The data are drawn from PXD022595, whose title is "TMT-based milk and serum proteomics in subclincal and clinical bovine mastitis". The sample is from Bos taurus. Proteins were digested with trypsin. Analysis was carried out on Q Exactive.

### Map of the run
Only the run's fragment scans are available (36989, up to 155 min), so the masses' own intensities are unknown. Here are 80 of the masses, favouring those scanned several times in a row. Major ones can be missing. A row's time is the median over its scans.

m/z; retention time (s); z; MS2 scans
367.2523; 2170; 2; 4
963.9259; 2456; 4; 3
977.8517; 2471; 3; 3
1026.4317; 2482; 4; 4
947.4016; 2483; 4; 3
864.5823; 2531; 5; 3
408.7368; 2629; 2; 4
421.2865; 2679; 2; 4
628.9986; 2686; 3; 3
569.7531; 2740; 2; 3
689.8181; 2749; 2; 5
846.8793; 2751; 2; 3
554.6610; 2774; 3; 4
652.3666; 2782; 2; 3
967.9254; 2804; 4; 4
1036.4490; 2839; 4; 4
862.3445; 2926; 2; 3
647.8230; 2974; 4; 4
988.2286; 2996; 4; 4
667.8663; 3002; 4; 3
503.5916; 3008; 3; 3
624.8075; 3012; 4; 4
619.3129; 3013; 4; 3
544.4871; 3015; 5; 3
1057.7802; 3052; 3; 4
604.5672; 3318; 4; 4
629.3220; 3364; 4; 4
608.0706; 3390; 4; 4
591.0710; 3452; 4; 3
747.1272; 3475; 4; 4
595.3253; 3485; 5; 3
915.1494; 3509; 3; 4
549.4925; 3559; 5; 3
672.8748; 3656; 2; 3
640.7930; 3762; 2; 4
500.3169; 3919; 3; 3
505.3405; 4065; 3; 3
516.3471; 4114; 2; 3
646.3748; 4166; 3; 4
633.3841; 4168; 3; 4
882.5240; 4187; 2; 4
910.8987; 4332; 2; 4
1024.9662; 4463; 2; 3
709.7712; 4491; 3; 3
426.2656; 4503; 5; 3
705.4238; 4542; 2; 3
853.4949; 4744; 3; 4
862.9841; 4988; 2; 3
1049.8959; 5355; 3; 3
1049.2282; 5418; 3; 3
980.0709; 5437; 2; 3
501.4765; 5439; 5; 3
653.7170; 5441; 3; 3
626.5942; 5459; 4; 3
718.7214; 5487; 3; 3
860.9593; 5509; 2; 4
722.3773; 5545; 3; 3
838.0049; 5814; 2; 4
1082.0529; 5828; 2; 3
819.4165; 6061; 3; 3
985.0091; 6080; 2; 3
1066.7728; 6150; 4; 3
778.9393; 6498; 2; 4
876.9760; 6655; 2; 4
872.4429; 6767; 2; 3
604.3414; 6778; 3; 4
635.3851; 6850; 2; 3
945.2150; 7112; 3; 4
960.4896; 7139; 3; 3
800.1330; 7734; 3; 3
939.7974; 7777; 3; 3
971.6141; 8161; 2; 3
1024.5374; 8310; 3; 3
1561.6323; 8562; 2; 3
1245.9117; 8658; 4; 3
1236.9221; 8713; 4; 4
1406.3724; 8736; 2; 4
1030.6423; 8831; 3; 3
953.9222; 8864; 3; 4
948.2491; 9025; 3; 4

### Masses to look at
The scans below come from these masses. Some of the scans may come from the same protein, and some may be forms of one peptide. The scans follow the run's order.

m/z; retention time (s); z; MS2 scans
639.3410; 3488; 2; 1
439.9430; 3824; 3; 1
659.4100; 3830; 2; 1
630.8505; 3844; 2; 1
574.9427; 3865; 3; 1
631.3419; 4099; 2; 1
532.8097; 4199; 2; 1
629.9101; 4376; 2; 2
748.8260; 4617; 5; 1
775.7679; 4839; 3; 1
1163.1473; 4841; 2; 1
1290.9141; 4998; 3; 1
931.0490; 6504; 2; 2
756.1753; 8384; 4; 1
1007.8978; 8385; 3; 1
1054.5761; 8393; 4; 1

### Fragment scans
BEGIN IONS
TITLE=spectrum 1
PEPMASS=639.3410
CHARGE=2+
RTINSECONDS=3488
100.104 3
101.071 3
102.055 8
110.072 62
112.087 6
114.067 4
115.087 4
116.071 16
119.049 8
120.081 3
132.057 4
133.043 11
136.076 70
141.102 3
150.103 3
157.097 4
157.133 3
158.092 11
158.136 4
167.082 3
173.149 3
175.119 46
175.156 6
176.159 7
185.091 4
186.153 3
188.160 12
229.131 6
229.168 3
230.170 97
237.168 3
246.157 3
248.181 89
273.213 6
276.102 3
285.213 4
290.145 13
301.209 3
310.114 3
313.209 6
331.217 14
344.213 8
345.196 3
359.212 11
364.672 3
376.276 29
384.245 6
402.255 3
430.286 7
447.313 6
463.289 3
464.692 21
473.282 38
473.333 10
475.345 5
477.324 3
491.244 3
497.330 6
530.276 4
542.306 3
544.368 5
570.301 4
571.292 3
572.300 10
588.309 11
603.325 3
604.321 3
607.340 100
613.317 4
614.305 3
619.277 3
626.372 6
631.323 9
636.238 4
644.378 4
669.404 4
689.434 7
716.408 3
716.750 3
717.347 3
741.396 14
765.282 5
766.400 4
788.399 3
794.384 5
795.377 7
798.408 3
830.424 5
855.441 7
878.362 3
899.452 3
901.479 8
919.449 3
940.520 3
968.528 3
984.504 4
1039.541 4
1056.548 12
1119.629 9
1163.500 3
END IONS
Sequence: [+229.1629]-M[+15.9949]ALEN[+0.9840]GGLAR
Confidence: 90%
Other possibilities: none found
Source protein: Inter-alpha-trypsin inhibitor heavy chain H4 (ITIH4, Q3T052)
Peak annotations: parent-CH4SO++ = 607.340, cleaved tag = 230.170, y1 = 175.119, y5 = 473.282, b5-CH4SO = 741.396, y6 = 588.309, y1-NH3 = 158.092, y9 = 901.479, imm E = 102.055, b7-CH4SO = 855.441, y2-NH3 = 229.131, imm R-NH3 = 112.087, b4-CH4SO = 626.372, b2-CH4SO = 384.245, b3-CH4SO = 497.330, y8 = 830.424, y7 = 717.347, b8-CH4SO = 968.528, y2 = 246.157, y6-NH3 = 571.292, b7 = 919.449

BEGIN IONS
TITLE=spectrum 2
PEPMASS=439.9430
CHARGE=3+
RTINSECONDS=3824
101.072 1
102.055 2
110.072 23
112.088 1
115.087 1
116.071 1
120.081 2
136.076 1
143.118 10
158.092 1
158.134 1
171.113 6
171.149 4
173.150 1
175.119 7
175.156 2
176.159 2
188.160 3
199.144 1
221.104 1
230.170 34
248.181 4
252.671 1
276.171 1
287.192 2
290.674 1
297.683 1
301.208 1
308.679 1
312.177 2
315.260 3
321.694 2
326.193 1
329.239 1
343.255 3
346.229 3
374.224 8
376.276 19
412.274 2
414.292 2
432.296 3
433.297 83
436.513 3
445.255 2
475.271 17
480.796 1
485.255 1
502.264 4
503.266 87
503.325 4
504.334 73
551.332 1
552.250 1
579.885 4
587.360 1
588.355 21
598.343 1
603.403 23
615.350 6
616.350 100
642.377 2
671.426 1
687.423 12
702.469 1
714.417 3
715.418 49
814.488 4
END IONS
Sequence: [+229.1629]-GSELVVAGK[+229.1629]
Confidence: 50%
Other possibilities: [+229.1629]-GSEIVVAGK[+229.1629], 50%
Source protein: Inter-alpha-trypsin inhibitor heavy chain H4 (ITIH4, Q3T052)
Peak annotations (best match): b4 = 616.350, b3 = 503.266, y2 = 433.297, y3 = 504.334, b5 = 715.418, cleaved tag = 230.170, y4 = 603.403, a4 = 588.355, y1 = 376.276, a3 = 475.271, a5 = 687.423, internal VA-CO = 143.118, b2 = 374.224, internal VA = 171.113, internal VV-CO = 171.149, b6 = 814.488, a2 = 346.229, b1 = 287.192, imm E = 102.055, b3-H2O = 485.255, y5 = 702.469, internal VV = 199.144, b4-H2O = 598.343, y3++ = 252.671

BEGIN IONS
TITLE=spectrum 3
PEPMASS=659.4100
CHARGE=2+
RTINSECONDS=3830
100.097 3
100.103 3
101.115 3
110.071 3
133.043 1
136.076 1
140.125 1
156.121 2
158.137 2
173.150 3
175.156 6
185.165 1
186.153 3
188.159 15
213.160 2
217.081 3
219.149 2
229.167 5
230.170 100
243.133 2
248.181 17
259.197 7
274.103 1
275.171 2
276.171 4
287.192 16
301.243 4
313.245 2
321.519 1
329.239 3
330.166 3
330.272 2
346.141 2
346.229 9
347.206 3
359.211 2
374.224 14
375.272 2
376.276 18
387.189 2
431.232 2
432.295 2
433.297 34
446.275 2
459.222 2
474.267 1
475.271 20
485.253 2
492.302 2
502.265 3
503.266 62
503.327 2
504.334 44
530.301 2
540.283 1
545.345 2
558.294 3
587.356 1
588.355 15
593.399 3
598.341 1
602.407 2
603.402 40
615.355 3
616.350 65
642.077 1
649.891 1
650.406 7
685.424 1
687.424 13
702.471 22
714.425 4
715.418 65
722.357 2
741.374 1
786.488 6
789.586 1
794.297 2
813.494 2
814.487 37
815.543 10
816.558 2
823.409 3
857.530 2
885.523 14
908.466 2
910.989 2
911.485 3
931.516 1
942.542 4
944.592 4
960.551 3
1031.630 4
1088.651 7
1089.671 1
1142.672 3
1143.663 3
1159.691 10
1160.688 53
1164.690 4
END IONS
Sequence: [+229.1629]-GSELVVAGK[+229.1629]
Confidence: 50%
Other possibilities: [+229.1629]-GSEIVVAGK[+229.1629], 50%
Source protein: Inter-alpha-trypsin inhibitor heavy chain H4 (ITIH4, Q3T052)
Peak annotations (best match): cleaved tag = 230.170, b4 = 616.350, b5 = 715.418, b3 = 503.266, y3 = 504.334, y4 = 603.402, b6 = 814.487, y2 = 433.297, y5 = 702.471, a3 = 475.271, y1 = 376.276, b1 = 287.192, a4 = 588.355, b2 = 374.224, b7 = 885.523, a5 = 687.424, a2 = 346.229, parent-H2O++ = 650.406, a1 = 259.197, a6 = 786.488, b8 = 942.542, y7 = 944.592, y8 = 1031.630, internal SEL = 330.166, internal SE = 217.081, b3-H2O = 485.253, internal EL = 243.133, internal LV = 213.160, a7 = 857.530, b4-H2O = 598.341, internal LV-CO = 185.165

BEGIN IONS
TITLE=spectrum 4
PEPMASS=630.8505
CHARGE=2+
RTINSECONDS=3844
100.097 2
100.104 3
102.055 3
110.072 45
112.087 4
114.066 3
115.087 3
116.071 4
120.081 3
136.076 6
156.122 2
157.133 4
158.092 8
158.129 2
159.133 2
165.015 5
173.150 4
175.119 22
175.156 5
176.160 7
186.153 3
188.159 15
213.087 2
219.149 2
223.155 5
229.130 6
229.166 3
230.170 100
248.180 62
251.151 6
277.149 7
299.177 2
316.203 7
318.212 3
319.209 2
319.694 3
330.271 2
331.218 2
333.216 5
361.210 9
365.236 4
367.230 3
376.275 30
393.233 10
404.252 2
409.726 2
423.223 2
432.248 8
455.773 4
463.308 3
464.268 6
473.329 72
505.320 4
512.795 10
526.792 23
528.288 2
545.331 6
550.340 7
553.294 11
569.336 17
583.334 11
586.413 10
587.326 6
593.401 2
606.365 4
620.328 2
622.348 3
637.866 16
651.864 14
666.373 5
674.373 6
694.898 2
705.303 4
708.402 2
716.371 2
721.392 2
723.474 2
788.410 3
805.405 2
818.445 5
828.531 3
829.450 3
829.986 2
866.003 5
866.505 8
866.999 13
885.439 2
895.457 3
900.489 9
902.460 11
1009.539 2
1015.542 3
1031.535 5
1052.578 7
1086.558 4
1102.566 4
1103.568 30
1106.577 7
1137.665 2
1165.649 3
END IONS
Sequence: [+229.1629]-MALENGGLAR
Confidence: 90%
Other possibilities: none found
Source protein: Inter-alpha-trypsin inhibitor heavy chain H4 (ITIH4, Q3T052)
Peak annotations: cleaved tag = 230.170, y1 = 175.119, b7 = 902.460, b1 = 361.210, y9 = 900.489, b2 = 432.248, y1-NH3 = 158.092, y6 = 587.326, b4 = 674.373, y2-NH3 = 229.130, b3 = 545.331, a1 = 333.216, imm R-NH3 = 112.087, b8 = 1015.542, imm E = 102.055, b5 = 788.410, y8 = 829.450, y7 = 716.371, a2 = 404.252, b7-NH3 = 885.439

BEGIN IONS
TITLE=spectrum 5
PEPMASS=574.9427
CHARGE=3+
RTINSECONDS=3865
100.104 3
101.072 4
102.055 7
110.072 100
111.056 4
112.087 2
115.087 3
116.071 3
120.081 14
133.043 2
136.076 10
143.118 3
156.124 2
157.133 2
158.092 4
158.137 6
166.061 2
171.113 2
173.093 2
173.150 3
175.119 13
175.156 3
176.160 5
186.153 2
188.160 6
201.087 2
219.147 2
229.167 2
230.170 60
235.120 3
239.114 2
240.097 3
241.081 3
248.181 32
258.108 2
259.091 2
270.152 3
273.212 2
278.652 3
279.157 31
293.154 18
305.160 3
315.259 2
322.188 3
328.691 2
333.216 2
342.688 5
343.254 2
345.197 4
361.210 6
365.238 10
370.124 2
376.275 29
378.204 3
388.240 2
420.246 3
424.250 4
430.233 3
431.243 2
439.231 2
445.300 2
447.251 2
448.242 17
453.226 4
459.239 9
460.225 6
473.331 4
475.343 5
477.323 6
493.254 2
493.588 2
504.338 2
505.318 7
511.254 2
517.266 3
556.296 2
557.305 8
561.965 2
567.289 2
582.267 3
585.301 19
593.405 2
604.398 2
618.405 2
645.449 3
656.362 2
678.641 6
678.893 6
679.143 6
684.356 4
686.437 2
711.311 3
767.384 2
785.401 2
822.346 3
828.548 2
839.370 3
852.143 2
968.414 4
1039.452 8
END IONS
Sequence: [+229.1629]-MSHVAEQEEMFR
Confidence: 99%
Other possibilities: none found
Source protein: Inter-alpha-trypsin inhibitor heavy chain H4 (ITIH4, Q3T052)
Peak annotations: imm H = 110.072, cleaved tag = 230.170, b3 = 585.301, b3++ = 293.154, b2 = 448.242, imm F = 120.081, y1 = 175.119, a3 = 557.305, y8 = 1039.452, imm E = 102.055, b1 = 361.210, b4++ = 342.688, y3 = 453.226, imm Q = 101.072, y1-NH3 = 158.092, y7 = 968.414, y6 = 839.370, y2-NH3 = 305.160, y5 = 711.311, b5++ = 378.204, y4 = 582.267, a2 = 420.246, y6-NH3 = 822.346, y2 = 322.188, b2-H2O = 430.233, imm R-NH3 = 112.087, a1 = 333.216, b3-H2O = 567.289

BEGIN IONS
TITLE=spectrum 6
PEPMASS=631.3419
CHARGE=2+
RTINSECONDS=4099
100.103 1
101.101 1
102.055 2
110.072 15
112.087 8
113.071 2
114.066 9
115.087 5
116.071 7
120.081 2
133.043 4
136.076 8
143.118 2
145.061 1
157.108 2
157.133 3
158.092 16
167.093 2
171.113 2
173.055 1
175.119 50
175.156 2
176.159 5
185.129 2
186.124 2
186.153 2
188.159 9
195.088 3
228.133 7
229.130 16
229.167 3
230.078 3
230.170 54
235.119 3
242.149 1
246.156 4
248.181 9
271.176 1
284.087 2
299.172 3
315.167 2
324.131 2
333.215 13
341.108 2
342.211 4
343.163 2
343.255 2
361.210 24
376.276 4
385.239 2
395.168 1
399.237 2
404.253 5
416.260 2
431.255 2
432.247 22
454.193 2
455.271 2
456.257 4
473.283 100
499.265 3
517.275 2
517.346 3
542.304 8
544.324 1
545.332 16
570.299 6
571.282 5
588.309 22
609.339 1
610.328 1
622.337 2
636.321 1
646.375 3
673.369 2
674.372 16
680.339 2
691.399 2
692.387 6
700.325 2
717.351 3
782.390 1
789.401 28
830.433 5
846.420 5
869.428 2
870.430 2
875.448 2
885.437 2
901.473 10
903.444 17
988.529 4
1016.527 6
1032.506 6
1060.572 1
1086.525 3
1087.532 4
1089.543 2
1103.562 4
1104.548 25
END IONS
Compared with scan 4, the neutral mass is about 0.98 Da heavier. Recurring here: that scan's b1, b2, b3, b4 and y1. Moved by the same mass: that scan's b5 to 789.401, b7 to 903.444, b8 to 1016.527, y6 to 588.309, y7 to 717.351.
Sequence: [+229.1629]-MALEN[+0.9840]GGLAR
Confidence: 99%
Other possibilities: none found
Source protein: Inter-alpha-trypsin inhibitor heavy chain H4 (ITIH4, Q3T052)
Peak annotations: y5 = 473.283, cleaved tag = 230.170, y1 = 175.119, b5 = 789.401, b1 = 361.210, b2 = 432.247, y6 = 588.309, b7 = 903.444, y2-NH3 = 229.130, b3 = 545.332, b4 = 674.372, y1-NH3 = 158.092, a1 = 333.215, y9 = 901.473, imm R-NH3 = 112.087, internal GGL = 228.133, b8 = 1016.527, a2 = 404.253, b6 = 846.420, y6-NH3 = 571.282, y8 = 830.433, y5-NH3 = 456.257, y2 = 246.156, a8 = 988.529, y3-NH3 = 342.211, internal N[+0.9840]GG = 230.078, internal AL-CO = 157.133, a4 = 646.375, y7 = 717.351, internal GGLA = 299.172, parent-H2O++ = 622.337, y4 = 416.260, a7 = 875.448, internal AL = 185.129, imm E = 102.055, b7-H2O = 885.437, internal GL-CO = 143.118, y1-H2O = 157.108, internal N[+0.9840]GGL = 343.163, y4-NH3 = 399.237, y7-NH3 = 700.325, internal GL = 171.113, internal N[+0.9840]G = 173.055, internal N[+0.9840]G-CO = 145.061, internal GLA = 242.149

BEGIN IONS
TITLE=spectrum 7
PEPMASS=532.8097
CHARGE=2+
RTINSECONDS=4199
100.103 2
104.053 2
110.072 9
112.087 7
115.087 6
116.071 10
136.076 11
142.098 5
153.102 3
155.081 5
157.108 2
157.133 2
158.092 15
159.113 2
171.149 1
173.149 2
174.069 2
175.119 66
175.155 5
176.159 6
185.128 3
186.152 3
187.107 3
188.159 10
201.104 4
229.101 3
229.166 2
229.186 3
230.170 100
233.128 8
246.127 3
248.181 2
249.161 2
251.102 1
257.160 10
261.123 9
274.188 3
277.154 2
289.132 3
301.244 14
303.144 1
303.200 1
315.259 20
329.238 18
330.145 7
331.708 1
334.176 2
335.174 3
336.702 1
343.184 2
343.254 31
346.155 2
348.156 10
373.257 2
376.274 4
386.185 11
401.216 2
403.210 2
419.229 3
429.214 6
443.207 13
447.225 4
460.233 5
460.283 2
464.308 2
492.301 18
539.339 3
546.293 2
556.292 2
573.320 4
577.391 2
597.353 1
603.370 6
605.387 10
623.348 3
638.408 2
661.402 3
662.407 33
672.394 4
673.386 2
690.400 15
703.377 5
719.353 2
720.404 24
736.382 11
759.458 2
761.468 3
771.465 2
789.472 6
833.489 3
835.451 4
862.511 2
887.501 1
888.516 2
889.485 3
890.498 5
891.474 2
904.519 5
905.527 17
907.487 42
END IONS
Sequence: [+229.1629]-VYLGPMR
Confidence: 99%
Other possibilities: none found
Source protein: Inter-alpha-trypsin inhibitor heavy chain H4 (ITIH4, Q3T052)
Peak annotations: cleaved tag = 230.170, y1 = 175.119, b4 = 662.407, b2 = 492.301, b1 = 329.238, y1-NH3 = 158.092, a1 = 301.244, y4-NH3 = 443.207, y6 = 736.382, y3-NH3 = 386.185, imm Y = 136.076, b3 = 605.387, imm R-NH3 = 112.087, b6 = 890.498, y4 = 460.233, y5 = 573.320, y2-NH3 = 289.132, a2 = 464.308, y6-NH3 = 719.353, y5-NH3 = 556.292, imm M = 104.053, a3 = 577.391, y3 = 403.210, internal YLG = 334.176, y1-H2O = 157.108, b5 = 759.458
Likely interfering peptide: [+229.1629]-LPYSVVR/2 at m/z 531.83, with y2 = 274.188, y3 = 373.257, b3 = 603.370, y5 = 623.348, b4 = 690.400, y6 = 720.404, b5 = 789.472

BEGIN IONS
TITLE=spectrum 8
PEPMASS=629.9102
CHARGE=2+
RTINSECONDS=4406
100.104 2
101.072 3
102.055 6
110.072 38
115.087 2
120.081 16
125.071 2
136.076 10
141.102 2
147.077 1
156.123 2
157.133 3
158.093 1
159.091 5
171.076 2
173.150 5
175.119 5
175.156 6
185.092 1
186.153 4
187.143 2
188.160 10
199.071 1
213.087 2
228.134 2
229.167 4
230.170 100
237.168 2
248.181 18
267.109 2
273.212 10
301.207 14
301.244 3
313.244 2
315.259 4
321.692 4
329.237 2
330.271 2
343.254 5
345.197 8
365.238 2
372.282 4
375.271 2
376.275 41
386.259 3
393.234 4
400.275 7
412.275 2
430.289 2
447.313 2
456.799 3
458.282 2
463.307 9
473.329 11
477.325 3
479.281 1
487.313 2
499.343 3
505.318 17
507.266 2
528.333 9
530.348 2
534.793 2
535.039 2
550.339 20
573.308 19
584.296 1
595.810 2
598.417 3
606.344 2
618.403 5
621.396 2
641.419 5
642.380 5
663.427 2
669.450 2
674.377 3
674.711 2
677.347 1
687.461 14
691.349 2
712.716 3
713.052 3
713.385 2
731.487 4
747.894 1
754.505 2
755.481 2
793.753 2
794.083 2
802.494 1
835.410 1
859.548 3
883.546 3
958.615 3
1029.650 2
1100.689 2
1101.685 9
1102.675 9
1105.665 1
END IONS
Sequence: [+229.1629]-AVQLLEK[+229.1629]
Confidence: 99%
Other possibilities: none found
Source protein: Inter-alpha-trypsin inhibitor heavy chain H4 (ITIH4, Q3T052) (or a close relative)
Peak annotations: cleaved tag = 230.170, y1 = 376.275, y2 = 505.318, b1 = 301.207, a1 = 273.212, b3 = 528.333, b2 = 400.275, imm E = 102.055, b4 = 641.419, y3 = 618.403, y4 = 731.487, a2 = 372.282, imm Q = 101.072, y6 = 958.615, y5 = 859.548, b6 = 883.546, b5 = 754.505, y2-H2O = 487.313, parent-NH3++ = 621.396

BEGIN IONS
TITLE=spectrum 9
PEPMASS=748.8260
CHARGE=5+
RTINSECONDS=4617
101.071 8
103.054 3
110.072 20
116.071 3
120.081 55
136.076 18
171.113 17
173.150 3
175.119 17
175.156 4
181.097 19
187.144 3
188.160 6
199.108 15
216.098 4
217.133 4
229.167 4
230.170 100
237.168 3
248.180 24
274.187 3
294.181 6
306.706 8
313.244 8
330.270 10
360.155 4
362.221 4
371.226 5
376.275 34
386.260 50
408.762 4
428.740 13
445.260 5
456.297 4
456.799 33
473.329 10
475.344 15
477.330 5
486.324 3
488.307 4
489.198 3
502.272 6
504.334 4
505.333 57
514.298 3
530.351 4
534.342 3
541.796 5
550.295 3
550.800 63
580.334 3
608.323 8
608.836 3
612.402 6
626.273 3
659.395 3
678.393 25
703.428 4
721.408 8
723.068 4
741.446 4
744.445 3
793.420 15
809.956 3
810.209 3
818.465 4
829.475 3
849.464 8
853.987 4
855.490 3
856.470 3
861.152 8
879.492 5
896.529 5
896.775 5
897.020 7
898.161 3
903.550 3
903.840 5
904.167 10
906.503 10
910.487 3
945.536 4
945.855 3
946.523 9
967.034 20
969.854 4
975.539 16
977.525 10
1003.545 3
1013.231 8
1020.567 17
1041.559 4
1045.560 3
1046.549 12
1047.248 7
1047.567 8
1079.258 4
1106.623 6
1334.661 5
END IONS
Sequence: FK[+229.1629]PTLSQQQK[+229.1629]YPEK[+229.1629]QDTVIDGSFIVR
Confidence: 50%
Other possibilities: FK[+229.1629]PTLSQQQK[+229.1629]YPEK[+229.1629]QDTVLDGSFIVR, 50%
Source protein: Inter-alpha-trypsin inhibitor heavy chain H4 (ITIH4, Q3T052)
Peak annotations (best match): cleaved tag = 230.170, b2 = 505.333, imm F = 120.081, y6 = 678.393, y15++ = 967.034, imm Y = 136.076, y1 = 175.119, y21+++ = 975.539, y7 = 793.420, y8 = 906.503, y19+++ isotope = 904.167, y20+++ = 946.523, imm Q = 101.071, y22+++ = 1013.231, y18+++ = 861.152, y10 = 1106.623, y19+++ = 903.840, b18+++ = 945.536, b5++ = 408.762, y17+++ = 818.465, b2-NH3 = 488.307, y13++ = 853.987, y24+++ = 1079.258, b4 = 703.428, b8++ = 580.334, b6 = 903.550, y4 = 534.342, y2 = 274.187

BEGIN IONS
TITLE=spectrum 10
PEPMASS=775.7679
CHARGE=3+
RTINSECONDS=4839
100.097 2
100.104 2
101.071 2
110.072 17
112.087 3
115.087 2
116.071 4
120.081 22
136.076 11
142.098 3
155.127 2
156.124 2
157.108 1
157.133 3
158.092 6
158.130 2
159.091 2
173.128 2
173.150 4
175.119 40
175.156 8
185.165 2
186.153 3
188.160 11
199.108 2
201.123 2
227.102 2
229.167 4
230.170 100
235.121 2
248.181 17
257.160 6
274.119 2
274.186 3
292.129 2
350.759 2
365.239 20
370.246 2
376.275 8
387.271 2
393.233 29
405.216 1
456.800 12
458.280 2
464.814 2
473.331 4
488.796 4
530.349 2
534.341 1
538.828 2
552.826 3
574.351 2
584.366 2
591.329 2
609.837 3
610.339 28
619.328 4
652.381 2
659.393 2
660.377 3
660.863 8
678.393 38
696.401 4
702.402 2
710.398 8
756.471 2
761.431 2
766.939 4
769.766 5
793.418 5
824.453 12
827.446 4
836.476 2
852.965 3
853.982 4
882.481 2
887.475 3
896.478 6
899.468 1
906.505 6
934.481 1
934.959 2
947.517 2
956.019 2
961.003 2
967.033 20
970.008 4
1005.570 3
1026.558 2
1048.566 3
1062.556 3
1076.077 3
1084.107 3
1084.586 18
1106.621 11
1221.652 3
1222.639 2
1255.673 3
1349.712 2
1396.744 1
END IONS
Sequence: [+229.1629]-YPEK[+229.1629]QDTVIDGSFIVR
Confidence: 50%
Other possibilities: [+229.1629]-YPEK[+229.1629]QDTVLDGSFIVR, 50%
Source protein: Inter-alpha-trypsin inhibitor heavy chain H4 (ITIH4, Q3T052)
Peak annotations (best match): cleaved tag = 230.170, y1 = 175.119, y6 = 678.393, b1 = 393.233, b6++ = 610.339, imm F = 120.081, a1 = 365.239, y15++ = 967.033, b10++ = 824.453, y10 = 1106.621, imm Y = 136.076, b7++ = 660.863, b8++ = 710.398, y8 = 906.505, y2-NH3 = 257.160, y1-NH3 = 158.092, b12++ = 896.478, y7 = 793.418, parent-H2O+++ = 769.766, internal PEK[+229.1629]QD = 827.446, y13++ = 853.982, b3 = 619.328, b9++ = 766.939, b13++ = 970.008, b4++ = 488.796, b12-H2O++ = 887.475, imm R-NH3 = 112.087, y2 = 274.186, b11++ = 852.965, y9 = 1005.570, y11 = 1221.652, b5++ = 552.826, y6-H2O = 660.377, internal GSF-H2O = 274.119, internal TV-CO = 173.128, internal GSF = 292.129, b13-H2O++ = 961.003, internal PE-CO = 199.108, internal PE = 227.102, b14++ = 1026.558, y12 = 1349.712, y3 = 387.271, imm Q = 101.071, internal K[+229.1629]QDT = 702.402, y3-NH3 = 370.246, internal TV = 201.123, a3 = 591.329, y1-H2O = 157.108, y4 = 534.341, internal GSFI = 405.216

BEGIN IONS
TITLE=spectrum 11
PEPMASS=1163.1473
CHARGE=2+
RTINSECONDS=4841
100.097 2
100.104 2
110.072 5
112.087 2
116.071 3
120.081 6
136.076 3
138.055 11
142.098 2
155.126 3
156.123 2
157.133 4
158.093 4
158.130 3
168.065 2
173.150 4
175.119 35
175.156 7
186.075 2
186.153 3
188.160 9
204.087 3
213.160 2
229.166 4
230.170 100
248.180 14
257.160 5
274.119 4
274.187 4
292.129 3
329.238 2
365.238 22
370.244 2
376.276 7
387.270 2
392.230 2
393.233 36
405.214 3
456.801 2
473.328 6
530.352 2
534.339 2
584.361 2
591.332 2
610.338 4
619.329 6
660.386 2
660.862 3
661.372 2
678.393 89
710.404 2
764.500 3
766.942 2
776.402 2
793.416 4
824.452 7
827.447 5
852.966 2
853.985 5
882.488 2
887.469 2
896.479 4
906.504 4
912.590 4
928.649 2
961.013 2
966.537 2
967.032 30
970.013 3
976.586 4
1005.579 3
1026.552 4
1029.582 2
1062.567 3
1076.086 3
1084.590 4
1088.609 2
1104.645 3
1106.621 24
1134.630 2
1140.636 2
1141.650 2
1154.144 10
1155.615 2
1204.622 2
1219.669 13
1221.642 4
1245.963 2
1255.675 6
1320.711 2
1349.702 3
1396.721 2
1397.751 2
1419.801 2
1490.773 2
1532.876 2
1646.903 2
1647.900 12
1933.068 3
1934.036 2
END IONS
Sequence: [+229.1629]-YPEK[+229.1629]QDTVIDGSFIVR
Confidence: 50%
Other possibilities: [+229.1629]-YPEK[+229.1629]QDTVLDGSFIVR, 50%
Source protein: Inter-alpha-trypsin inhibitor heavy chain H4 (ITIH4, Q3T052)
Peak annotations (best match): cleaved tag = 230.170, y6 = 678.393, b1 = 393.233, y1 = 175.119, y15++ = 967.032, y10 = 1106.621, a1 = 365.238, b6 = 1219.669, b10 = 1647.900, parent-H2O++ = 1154.144, b10++ = 824.452, b3 = 619.329, imm F = 120.081, internal PEK[+229.1629]QD = 827.447, y13++ = 853.985, y2-NH3 = 257.160, internal GSF-H2O = 274.119, b14++ = 1026.552, y11 = 1221.642, y8 = 906.504, y7 = 793.416, b12++ = 896.479, y2 = 274.187, y1-NH3 = 158.093, b4 = 976.586, b13++ = 970.013, b5 = 1104.645, internal GSFI = 405.214, b15++ = 1076.086, y15 = 1933.068, imm Y = 136.076, y9 = 1005.579, internal GSF = 292.129, y12 = 1349.702, imm R-NH3 = 112.087, b8++ = 710.404, y4 = 534.339, y3 = 387.270, b11++ = 852.966, b9 = 1532.876, b12-H2O++ = 887.469, y6-H2O = 660.386, y6-NH3 = 661.372, b8 = 1419.801, internal PEK[+229.1629] = 584.361, y3-NH3 = 370.244, y10-H2O = 1088.609, b7 = 1320.711, b13-H2O++ = 961.013, b9++ = 766.942, a3 = 591.332, y11-NH3 = 1204.622, y7-NH3 = 776.402, internal VI = 213.160

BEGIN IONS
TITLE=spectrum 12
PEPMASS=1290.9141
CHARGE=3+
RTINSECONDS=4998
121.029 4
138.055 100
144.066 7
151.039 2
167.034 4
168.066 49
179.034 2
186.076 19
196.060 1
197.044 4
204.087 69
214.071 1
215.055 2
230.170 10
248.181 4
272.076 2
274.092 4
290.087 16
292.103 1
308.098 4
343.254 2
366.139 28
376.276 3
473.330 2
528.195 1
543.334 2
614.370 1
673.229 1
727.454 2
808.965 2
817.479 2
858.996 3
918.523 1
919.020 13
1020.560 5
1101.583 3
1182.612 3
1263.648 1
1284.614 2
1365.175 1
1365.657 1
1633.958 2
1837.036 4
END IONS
Sequence: [+229.1629]-LAEALTTSQNK[+229.1629], glycosylated (about 2237 Da of glycan, composition uncertain)
Confidence: 90%
Other possibilities: none found
Source protein: Inter-alpha-trypsin inhibitor heavy chain H4 (ITIH4, Q3T052)
Peak annotations: oxonium HexNAc fragment = 138.055, oxonium HexNAc = 204.087, oxonium HexNAc-2H2O = 168.066, oxonium HexHexNAc = 366.139, oxonium HexNAc-H2O = 186.076, oxonium NeuGc-H2O = 290.087, Y1++ = 919.020, cleaved tag = 230.170, oxonium HexNAc fragment = 144.066, Y2++ = 1020.560, oxonium NeuGc = 308.098, Y1 = 1837.036, Y3++ = 1101.583, y1 = 376.276, Y4++ = 1182.612, Y0++ = 817.479, Y0 = 1633.958, b5 = 727.454, b3 = 543.334, b1 = 343.254, oxonium Hex2HexNAc = 528.195, b4 = 614.370, Y5++ = 1263.648

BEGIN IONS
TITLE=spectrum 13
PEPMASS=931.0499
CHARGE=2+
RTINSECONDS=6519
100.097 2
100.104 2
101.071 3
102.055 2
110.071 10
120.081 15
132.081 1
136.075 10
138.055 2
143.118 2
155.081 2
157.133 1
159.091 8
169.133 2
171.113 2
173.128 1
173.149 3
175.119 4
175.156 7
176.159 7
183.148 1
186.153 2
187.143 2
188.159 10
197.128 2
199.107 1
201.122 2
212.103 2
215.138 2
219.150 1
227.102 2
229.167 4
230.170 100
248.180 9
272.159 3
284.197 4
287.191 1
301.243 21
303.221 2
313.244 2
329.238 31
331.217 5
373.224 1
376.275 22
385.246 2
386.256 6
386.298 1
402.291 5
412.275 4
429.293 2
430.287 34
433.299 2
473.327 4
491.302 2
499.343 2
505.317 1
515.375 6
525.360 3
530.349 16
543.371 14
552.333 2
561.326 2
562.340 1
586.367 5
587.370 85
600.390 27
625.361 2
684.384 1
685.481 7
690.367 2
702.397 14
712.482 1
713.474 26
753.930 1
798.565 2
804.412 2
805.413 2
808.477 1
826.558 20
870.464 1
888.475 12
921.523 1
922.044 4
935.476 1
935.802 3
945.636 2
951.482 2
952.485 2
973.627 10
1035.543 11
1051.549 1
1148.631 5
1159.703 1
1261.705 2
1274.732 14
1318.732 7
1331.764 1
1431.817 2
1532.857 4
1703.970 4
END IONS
Sequence: [+229.1629]-VTIGLLFWDGPGK[+229.1629]
Confidence: 99%
Other possibilities: none found
Source protein: Inter-alpha-trypsin inhibitor heavy chain H4 (ITIH4, Q3T052)
Peak annotations: cleaved tag = 230.170, y4 = 587.370, b2 = 430.287, b1 = 329.238, b4 = 600.390, b5 = 713.474, y1 = 376.275, a1 = 301.243, b6 = 826.558, y3 = 530.349, imm F = 120.081, b9 = 1274.732, b3 = 543.371, y5 = 702.397, y6 = 888.475, y7 = 1035.543, b7 = 973.627, imm W = 159.091, a5 = 685.481, y10 = 1318.732, a3 = 515.375, y8 = 1148.631, a2 = 402.291, b2-H2O = 412.275, y12 = 1532.857, parent-H2O++ = 922.044, internal IGL = 284.197, b3-H2O = 525.360, internal TIG = 272.159, y2 = 433.299, internal TI-CO = 187.143, internal GP = 155.081, a6 = 798.565, internal TI = 215.138, y11 = 1431.817, internal IG = 171.113, internal TI-H2O = 197.128, internal GPG = 212.103, internal IG-CO = 143.118, a7 = 945.636, y9 = 1261.705, internal TIGL = 385.246, b8 = 1159.703, b10 = 1331.764, y5-H2O = 684.384, y6-H2O = 870.464
Likely interfering peptide: [+229.1629]-TVMENFVAFVDK[+229.1629]/2 at m/z 929.51, with y2 = 491.302, b3 = 561.326, b4 = 690.367, b5 = 804.412, y5 = 808.477, b6 = 951.482

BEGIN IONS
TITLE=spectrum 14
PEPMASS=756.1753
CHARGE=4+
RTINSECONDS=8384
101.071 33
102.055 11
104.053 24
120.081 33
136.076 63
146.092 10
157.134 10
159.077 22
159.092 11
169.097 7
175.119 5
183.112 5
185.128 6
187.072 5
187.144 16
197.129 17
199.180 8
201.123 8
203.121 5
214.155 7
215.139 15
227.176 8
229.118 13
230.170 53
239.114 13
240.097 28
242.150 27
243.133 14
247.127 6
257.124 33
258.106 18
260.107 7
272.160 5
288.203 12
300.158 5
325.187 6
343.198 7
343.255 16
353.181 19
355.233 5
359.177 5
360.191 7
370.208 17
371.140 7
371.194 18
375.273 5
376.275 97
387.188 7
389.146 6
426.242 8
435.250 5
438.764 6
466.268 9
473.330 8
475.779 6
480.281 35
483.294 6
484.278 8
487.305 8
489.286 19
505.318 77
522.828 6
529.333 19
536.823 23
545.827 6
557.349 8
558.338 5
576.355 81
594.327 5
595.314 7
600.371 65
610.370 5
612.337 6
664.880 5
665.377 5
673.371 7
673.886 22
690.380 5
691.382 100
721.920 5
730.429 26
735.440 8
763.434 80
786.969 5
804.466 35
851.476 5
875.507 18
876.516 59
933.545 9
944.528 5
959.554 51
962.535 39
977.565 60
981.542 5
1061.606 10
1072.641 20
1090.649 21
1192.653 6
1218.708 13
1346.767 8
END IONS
Sequence: [+229.1629]-LWAYLTIQQLLEQMVSALDAEK[+229.1629]
Confidence: 99%
Other possibilities: none found
Source protein: Inter-alpha-trypsin inhibitor heavy chain H4 (ITIH4, Q3T052)
Peak annotations: y4 = 691.382, y1 = 376.275, y3 = 576.355, b4 = 763.434, y2 = 505.318, b3 = 600.371, imm Y = 136.076, b6 = 977.565, b5 = 876.516, cleaved tag = 230.170, b6-H2O = 959.554, y7 = 962.535, y5 = 804.466, imm Q = 101.071, internal QQ = 257.124, internal EQ-H2O = 240.097, internal IQ = 242.150, imm M = 104.053, internal SA = 159.077, b7 = 1090.649, b7-H2O = 1072.641, internal LEQ-H2O = 353.181, b2 = 529.333, y6 = 875.507, internal EQ = 258.106, internal LEQ = 371.194, internal LT-H2O = 197.129, internal IQQ = 370.208, b1 = 343.255, internal LT-CO = 187.144, internal LT = 215.139, internal LE = 243.133, internal LD = 229.118, b8 = 1218.708, imm E = 102.055, imm W = 159.092, y8 = 1061.606, internal AL-CO = 157.134, internal LL = 227.176, internal QLLE = 484.278, internal LD-CO = 201.123, a4 = 735.440, y2-H2O = 487.305, b9 = 1346.767, internal LL-CO = 199.180, internal IQ-CO = 214.155, internal QM = 260.107, y4-H2O = 673.371, internal SALD = 387.188, internal EQM-H2O = 371.140, internal TIQ = 343.198, internal AL = 185.128, internal TIQ-H2O = 325.187, internal EQM = 389.146, y9 = 1192.653, internal IQQL = 483.294, internal DA = 187.072, internal ALD = 300.158, internal QLL = 355.233, internal QMV = 359.177, y7-H2O = 944.528, internal SAL = 272.160

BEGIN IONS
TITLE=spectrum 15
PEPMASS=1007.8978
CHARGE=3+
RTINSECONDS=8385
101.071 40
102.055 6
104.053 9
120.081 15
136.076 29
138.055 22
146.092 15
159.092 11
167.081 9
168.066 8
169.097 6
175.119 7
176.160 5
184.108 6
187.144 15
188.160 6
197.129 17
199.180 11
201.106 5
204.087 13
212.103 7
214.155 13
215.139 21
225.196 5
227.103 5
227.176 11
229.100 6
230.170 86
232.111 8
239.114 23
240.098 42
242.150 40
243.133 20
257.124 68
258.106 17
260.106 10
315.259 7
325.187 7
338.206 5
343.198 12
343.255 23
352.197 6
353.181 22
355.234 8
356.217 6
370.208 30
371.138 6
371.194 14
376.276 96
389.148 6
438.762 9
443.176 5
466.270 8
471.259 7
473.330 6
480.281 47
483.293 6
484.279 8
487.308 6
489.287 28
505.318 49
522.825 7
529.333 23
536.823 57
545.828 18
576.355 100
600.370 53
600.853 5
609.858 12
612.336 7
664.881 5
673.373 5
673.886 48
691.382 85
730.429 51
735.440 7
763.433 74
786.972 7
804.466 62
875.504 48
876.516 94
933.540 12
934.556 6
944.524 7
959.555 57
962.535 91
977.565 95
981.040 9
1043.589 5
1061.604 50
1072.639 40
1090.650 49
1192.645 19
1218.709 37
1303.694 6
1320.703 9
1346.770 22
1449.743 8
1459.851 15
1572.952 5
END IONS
The same neutral mass as scan 14, at another charge and at about the same time. The peaks in common include that scan's y2, y3, y4, y5, y6, y7, y8 and y9.
Sequence: [+229.1629]-LWAYLTIQQLLEQMVSALDAEK[+229.1629]
Confidence: 99%
Other possibilities: none found
Source protein: Inter-alpha-trypsin inhibitor heavy chain H4 (ITIH4, Q3T052)
Peak annotations: y3 = 576.355, y1 = 376.276, b6 = 977.565, b5 = 876.516, y7 = 962.535, cleaved tag = 230.170, y4 = 691.382, b4 = 763.433, internal QQ = 257.124, y5 = 804.466, b6-H2O = 959.555, b3 = 600.370, y8 = 1061.604, y2 = 505.318, b7 = 1090.650, y6 = 875.504, internal EQ-H2O = 240.098, b7-H2O = 1072.639, imm Q = 101.071, internal IQ = 242.150, b8 = 1218.709, internal IQQ = 370.208, imm Y = 136.076, b2 = 529.333, b1 = 343.255, internal LEQ-H2O = 353.181, b9 = 1346.770, internal LT = 215.139, internal LE = 243.133, y9 = 1192.645, internal LT-H2O = 197.129, internal EQ = 258.106, internal LT-CO = 187.144, b10 = 1459.851, internal LEQ = 371.194, internal IQ-CO = 214.155, internal TIQ = 343.198, internal LL-CO = 199.180, imm W = 159.092, internal LL = 227.176, internal QM = 260.106, y10 = 1320.703, imm M = 104.053, y11 = 1449.743, internal QLLE = 484.279, internal QLL = 355.234, internal QM-CO = 232.111, a1 = 315.259, a4 = 735.440, y7-H2O = 944.524, internal TIQQ = 471.259, internal TIQ-H2O = 325.187, internal IQQL = 483.293, internal LLE = 356.217, internal EQM = 389.148, internal EQM-H2O = 371.138, imm E = 102.055, y2-H2O = 487.308, internal LLE-H2O = 338.206, y4-H2O = 673.373, y8-H2O = 1043.589

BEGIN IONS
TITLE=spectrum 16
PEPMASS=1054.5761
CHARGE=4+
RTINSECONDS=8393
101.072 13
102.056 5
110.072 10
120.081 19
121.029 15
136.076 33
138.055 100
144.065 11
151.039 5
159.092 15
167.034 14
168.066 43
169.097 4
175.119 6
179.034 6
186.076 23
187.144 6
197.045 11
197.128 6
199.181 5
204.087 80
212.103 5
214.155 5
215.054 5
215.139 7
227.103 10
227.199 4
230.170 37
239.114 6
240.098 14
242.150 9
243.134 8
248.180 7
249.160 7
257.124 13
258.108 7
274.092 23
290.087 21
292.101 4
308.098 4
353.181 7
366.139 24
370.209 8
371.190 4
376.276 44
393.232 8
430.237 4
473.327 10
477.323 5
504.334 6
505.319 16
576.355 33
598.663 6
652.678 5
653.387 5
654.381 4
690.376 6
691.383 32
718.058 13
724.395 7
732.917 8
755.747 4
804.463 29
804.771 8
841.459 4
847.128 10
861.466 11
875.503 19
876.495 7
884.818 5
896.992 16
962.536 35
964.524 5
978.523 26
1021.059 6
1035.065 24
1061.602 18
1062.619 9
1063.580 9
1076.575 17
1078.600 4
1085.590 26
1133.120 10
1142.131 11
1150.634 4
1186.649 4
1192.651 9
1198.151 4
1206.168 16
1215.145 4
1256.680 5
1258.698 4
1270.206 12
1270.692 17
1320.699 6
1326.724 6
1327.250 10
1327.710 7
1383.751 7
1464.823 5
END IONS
Sequence: [+229.1629]-YIFHSFIERLWAYLTIQQLLEQMVSALDAEK[+229.1629] isolated at M+1
Confidence: 98%
Other possibilities: none found
Source protein: Inter-alpha-trypsin inhibitor heavy chain H4 (ITIH4, Q3T052)
Peak annotations: y1 = 376.276, cleaved tag = 230.170, y7 = 962.536, y3 = 576.355, imm Y = 136.076, y4 = 691.383, y5 = 804.463, b13++ = 978.523, b15++ = 1085.590, b14++ = 1035.065, y6 = 875.503, imm F = 120.081, y8 = 1061.602, b15-H2O++ = 1076.575, b12++ = 896.992, y2 = 505.319, b17++ = 1206.168, imm W = 159.092, internal EQ-H2O = 240.098, imm Q = 101.072, internal QQ = 257.124, b11++ = 861.466, b16++ = 1142.131, imm H = 110.072, b18+++ = 847.128, b16-H2O++ = 1133.120, y9 = 1192.651, internal IQ = 242.150, internal IQQ = 370.209, b1 = 393.232, internal IE = 243.134, internal EQ = 258.108, internal LEQ-H2O = 353.181, internal LT = 215.139, internal LT-CO = 187.144, internal LT-H2O = 197.128, b19++ = 1326.724, y10 = 1320.699, b14+++ = 690.376, b3 = 653.387, internal IQ-CO = 214.155, b19+++ = 884.818, b13+++ = 652.678, imm E = 102.056, b5-H2O++ = 430.237, internal LEQ = 371.190

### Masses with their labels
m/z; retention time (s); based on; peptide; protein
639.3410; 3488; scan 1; [+229.1629]-M[+15.9949]ALEN[+0.9840]GGLAR; ITIH4
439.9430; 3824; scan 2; [+229.1629]-GSELVVAGK[+229.1629] (I or L uncertain); ITIH4
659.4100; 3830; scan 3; [+229.1629]-GSELVVAGK[+229.1629] (I or L uncertain); ITIH4
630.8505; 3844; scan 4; [+229.1629]-MALENGGLAR; ITIH4
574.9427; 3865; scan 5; [+229.1629]-MSHVAEQEEMFR; ITIH4
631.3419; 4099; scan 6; [+229.1629]-MALEN[+0.9840]GGLAR; ITIH4
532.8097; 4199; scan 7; [+229.1629]-VYLGPMR; ITIH4
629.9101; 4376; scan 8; [+229.1629]-AVQLLEK[+229.1629]; ITIH4 (or a close relative)
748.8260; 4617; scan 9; FK[+229.1629]PTLSQQQK[+229.1629]YPEK[+229.1629]QDTVIDGSFIVR (I or L uncertain); ITIH4
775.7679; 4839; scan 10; [+229.1629]-YPEK[+229.1629]QDTVIDGSFIVR (I or L uncertain); ITIH4
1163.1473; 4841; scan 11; [+229.1629]-YPEK[+229.1629]QDTVIDGSFIVR (I or L uncertain); ITIH4
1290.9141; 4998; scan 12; [+229.1629]-LAEALTTSQNK[+229.1629] with an N-glycan of about 2237 Da, composition not settled; ITIH4
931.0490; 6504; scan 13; [+229.1629]-VTIGLLFWDGPGK[+229.1629]; ITIH4
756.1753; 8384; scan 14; [+229.1629]-LWAYLTIQQLLEQMVSALDAEK[+229.1629]; ITIH4
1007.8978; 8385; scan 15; [+229.1629]-LWAYLTIQQLLEQMVSALDAEK[+229.1629]; ITIH4
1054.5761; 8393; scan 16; [+229.1629]-YIFHSFIERLWAYLTIQQLLEQMVSALDAEK[+229.1629] isolated at M+1; ITIH4

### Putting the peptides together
- Scans 1, 2, 3, 4, 5, 6, 7, 8, 9, 10, 11, 12, 13, 14, 15 and 16: 11 peptides of Inter-alpha-trypsin inhibitor heavy chain H4 (ITIH4, Q3T052). These scans cover residues 199-209, 216-241, 360-366, 430-439, 489-497, 524-535, 539-569, 619-625 and 829-841 of its 916 residues. 1 of the peptides could also come from a close relative.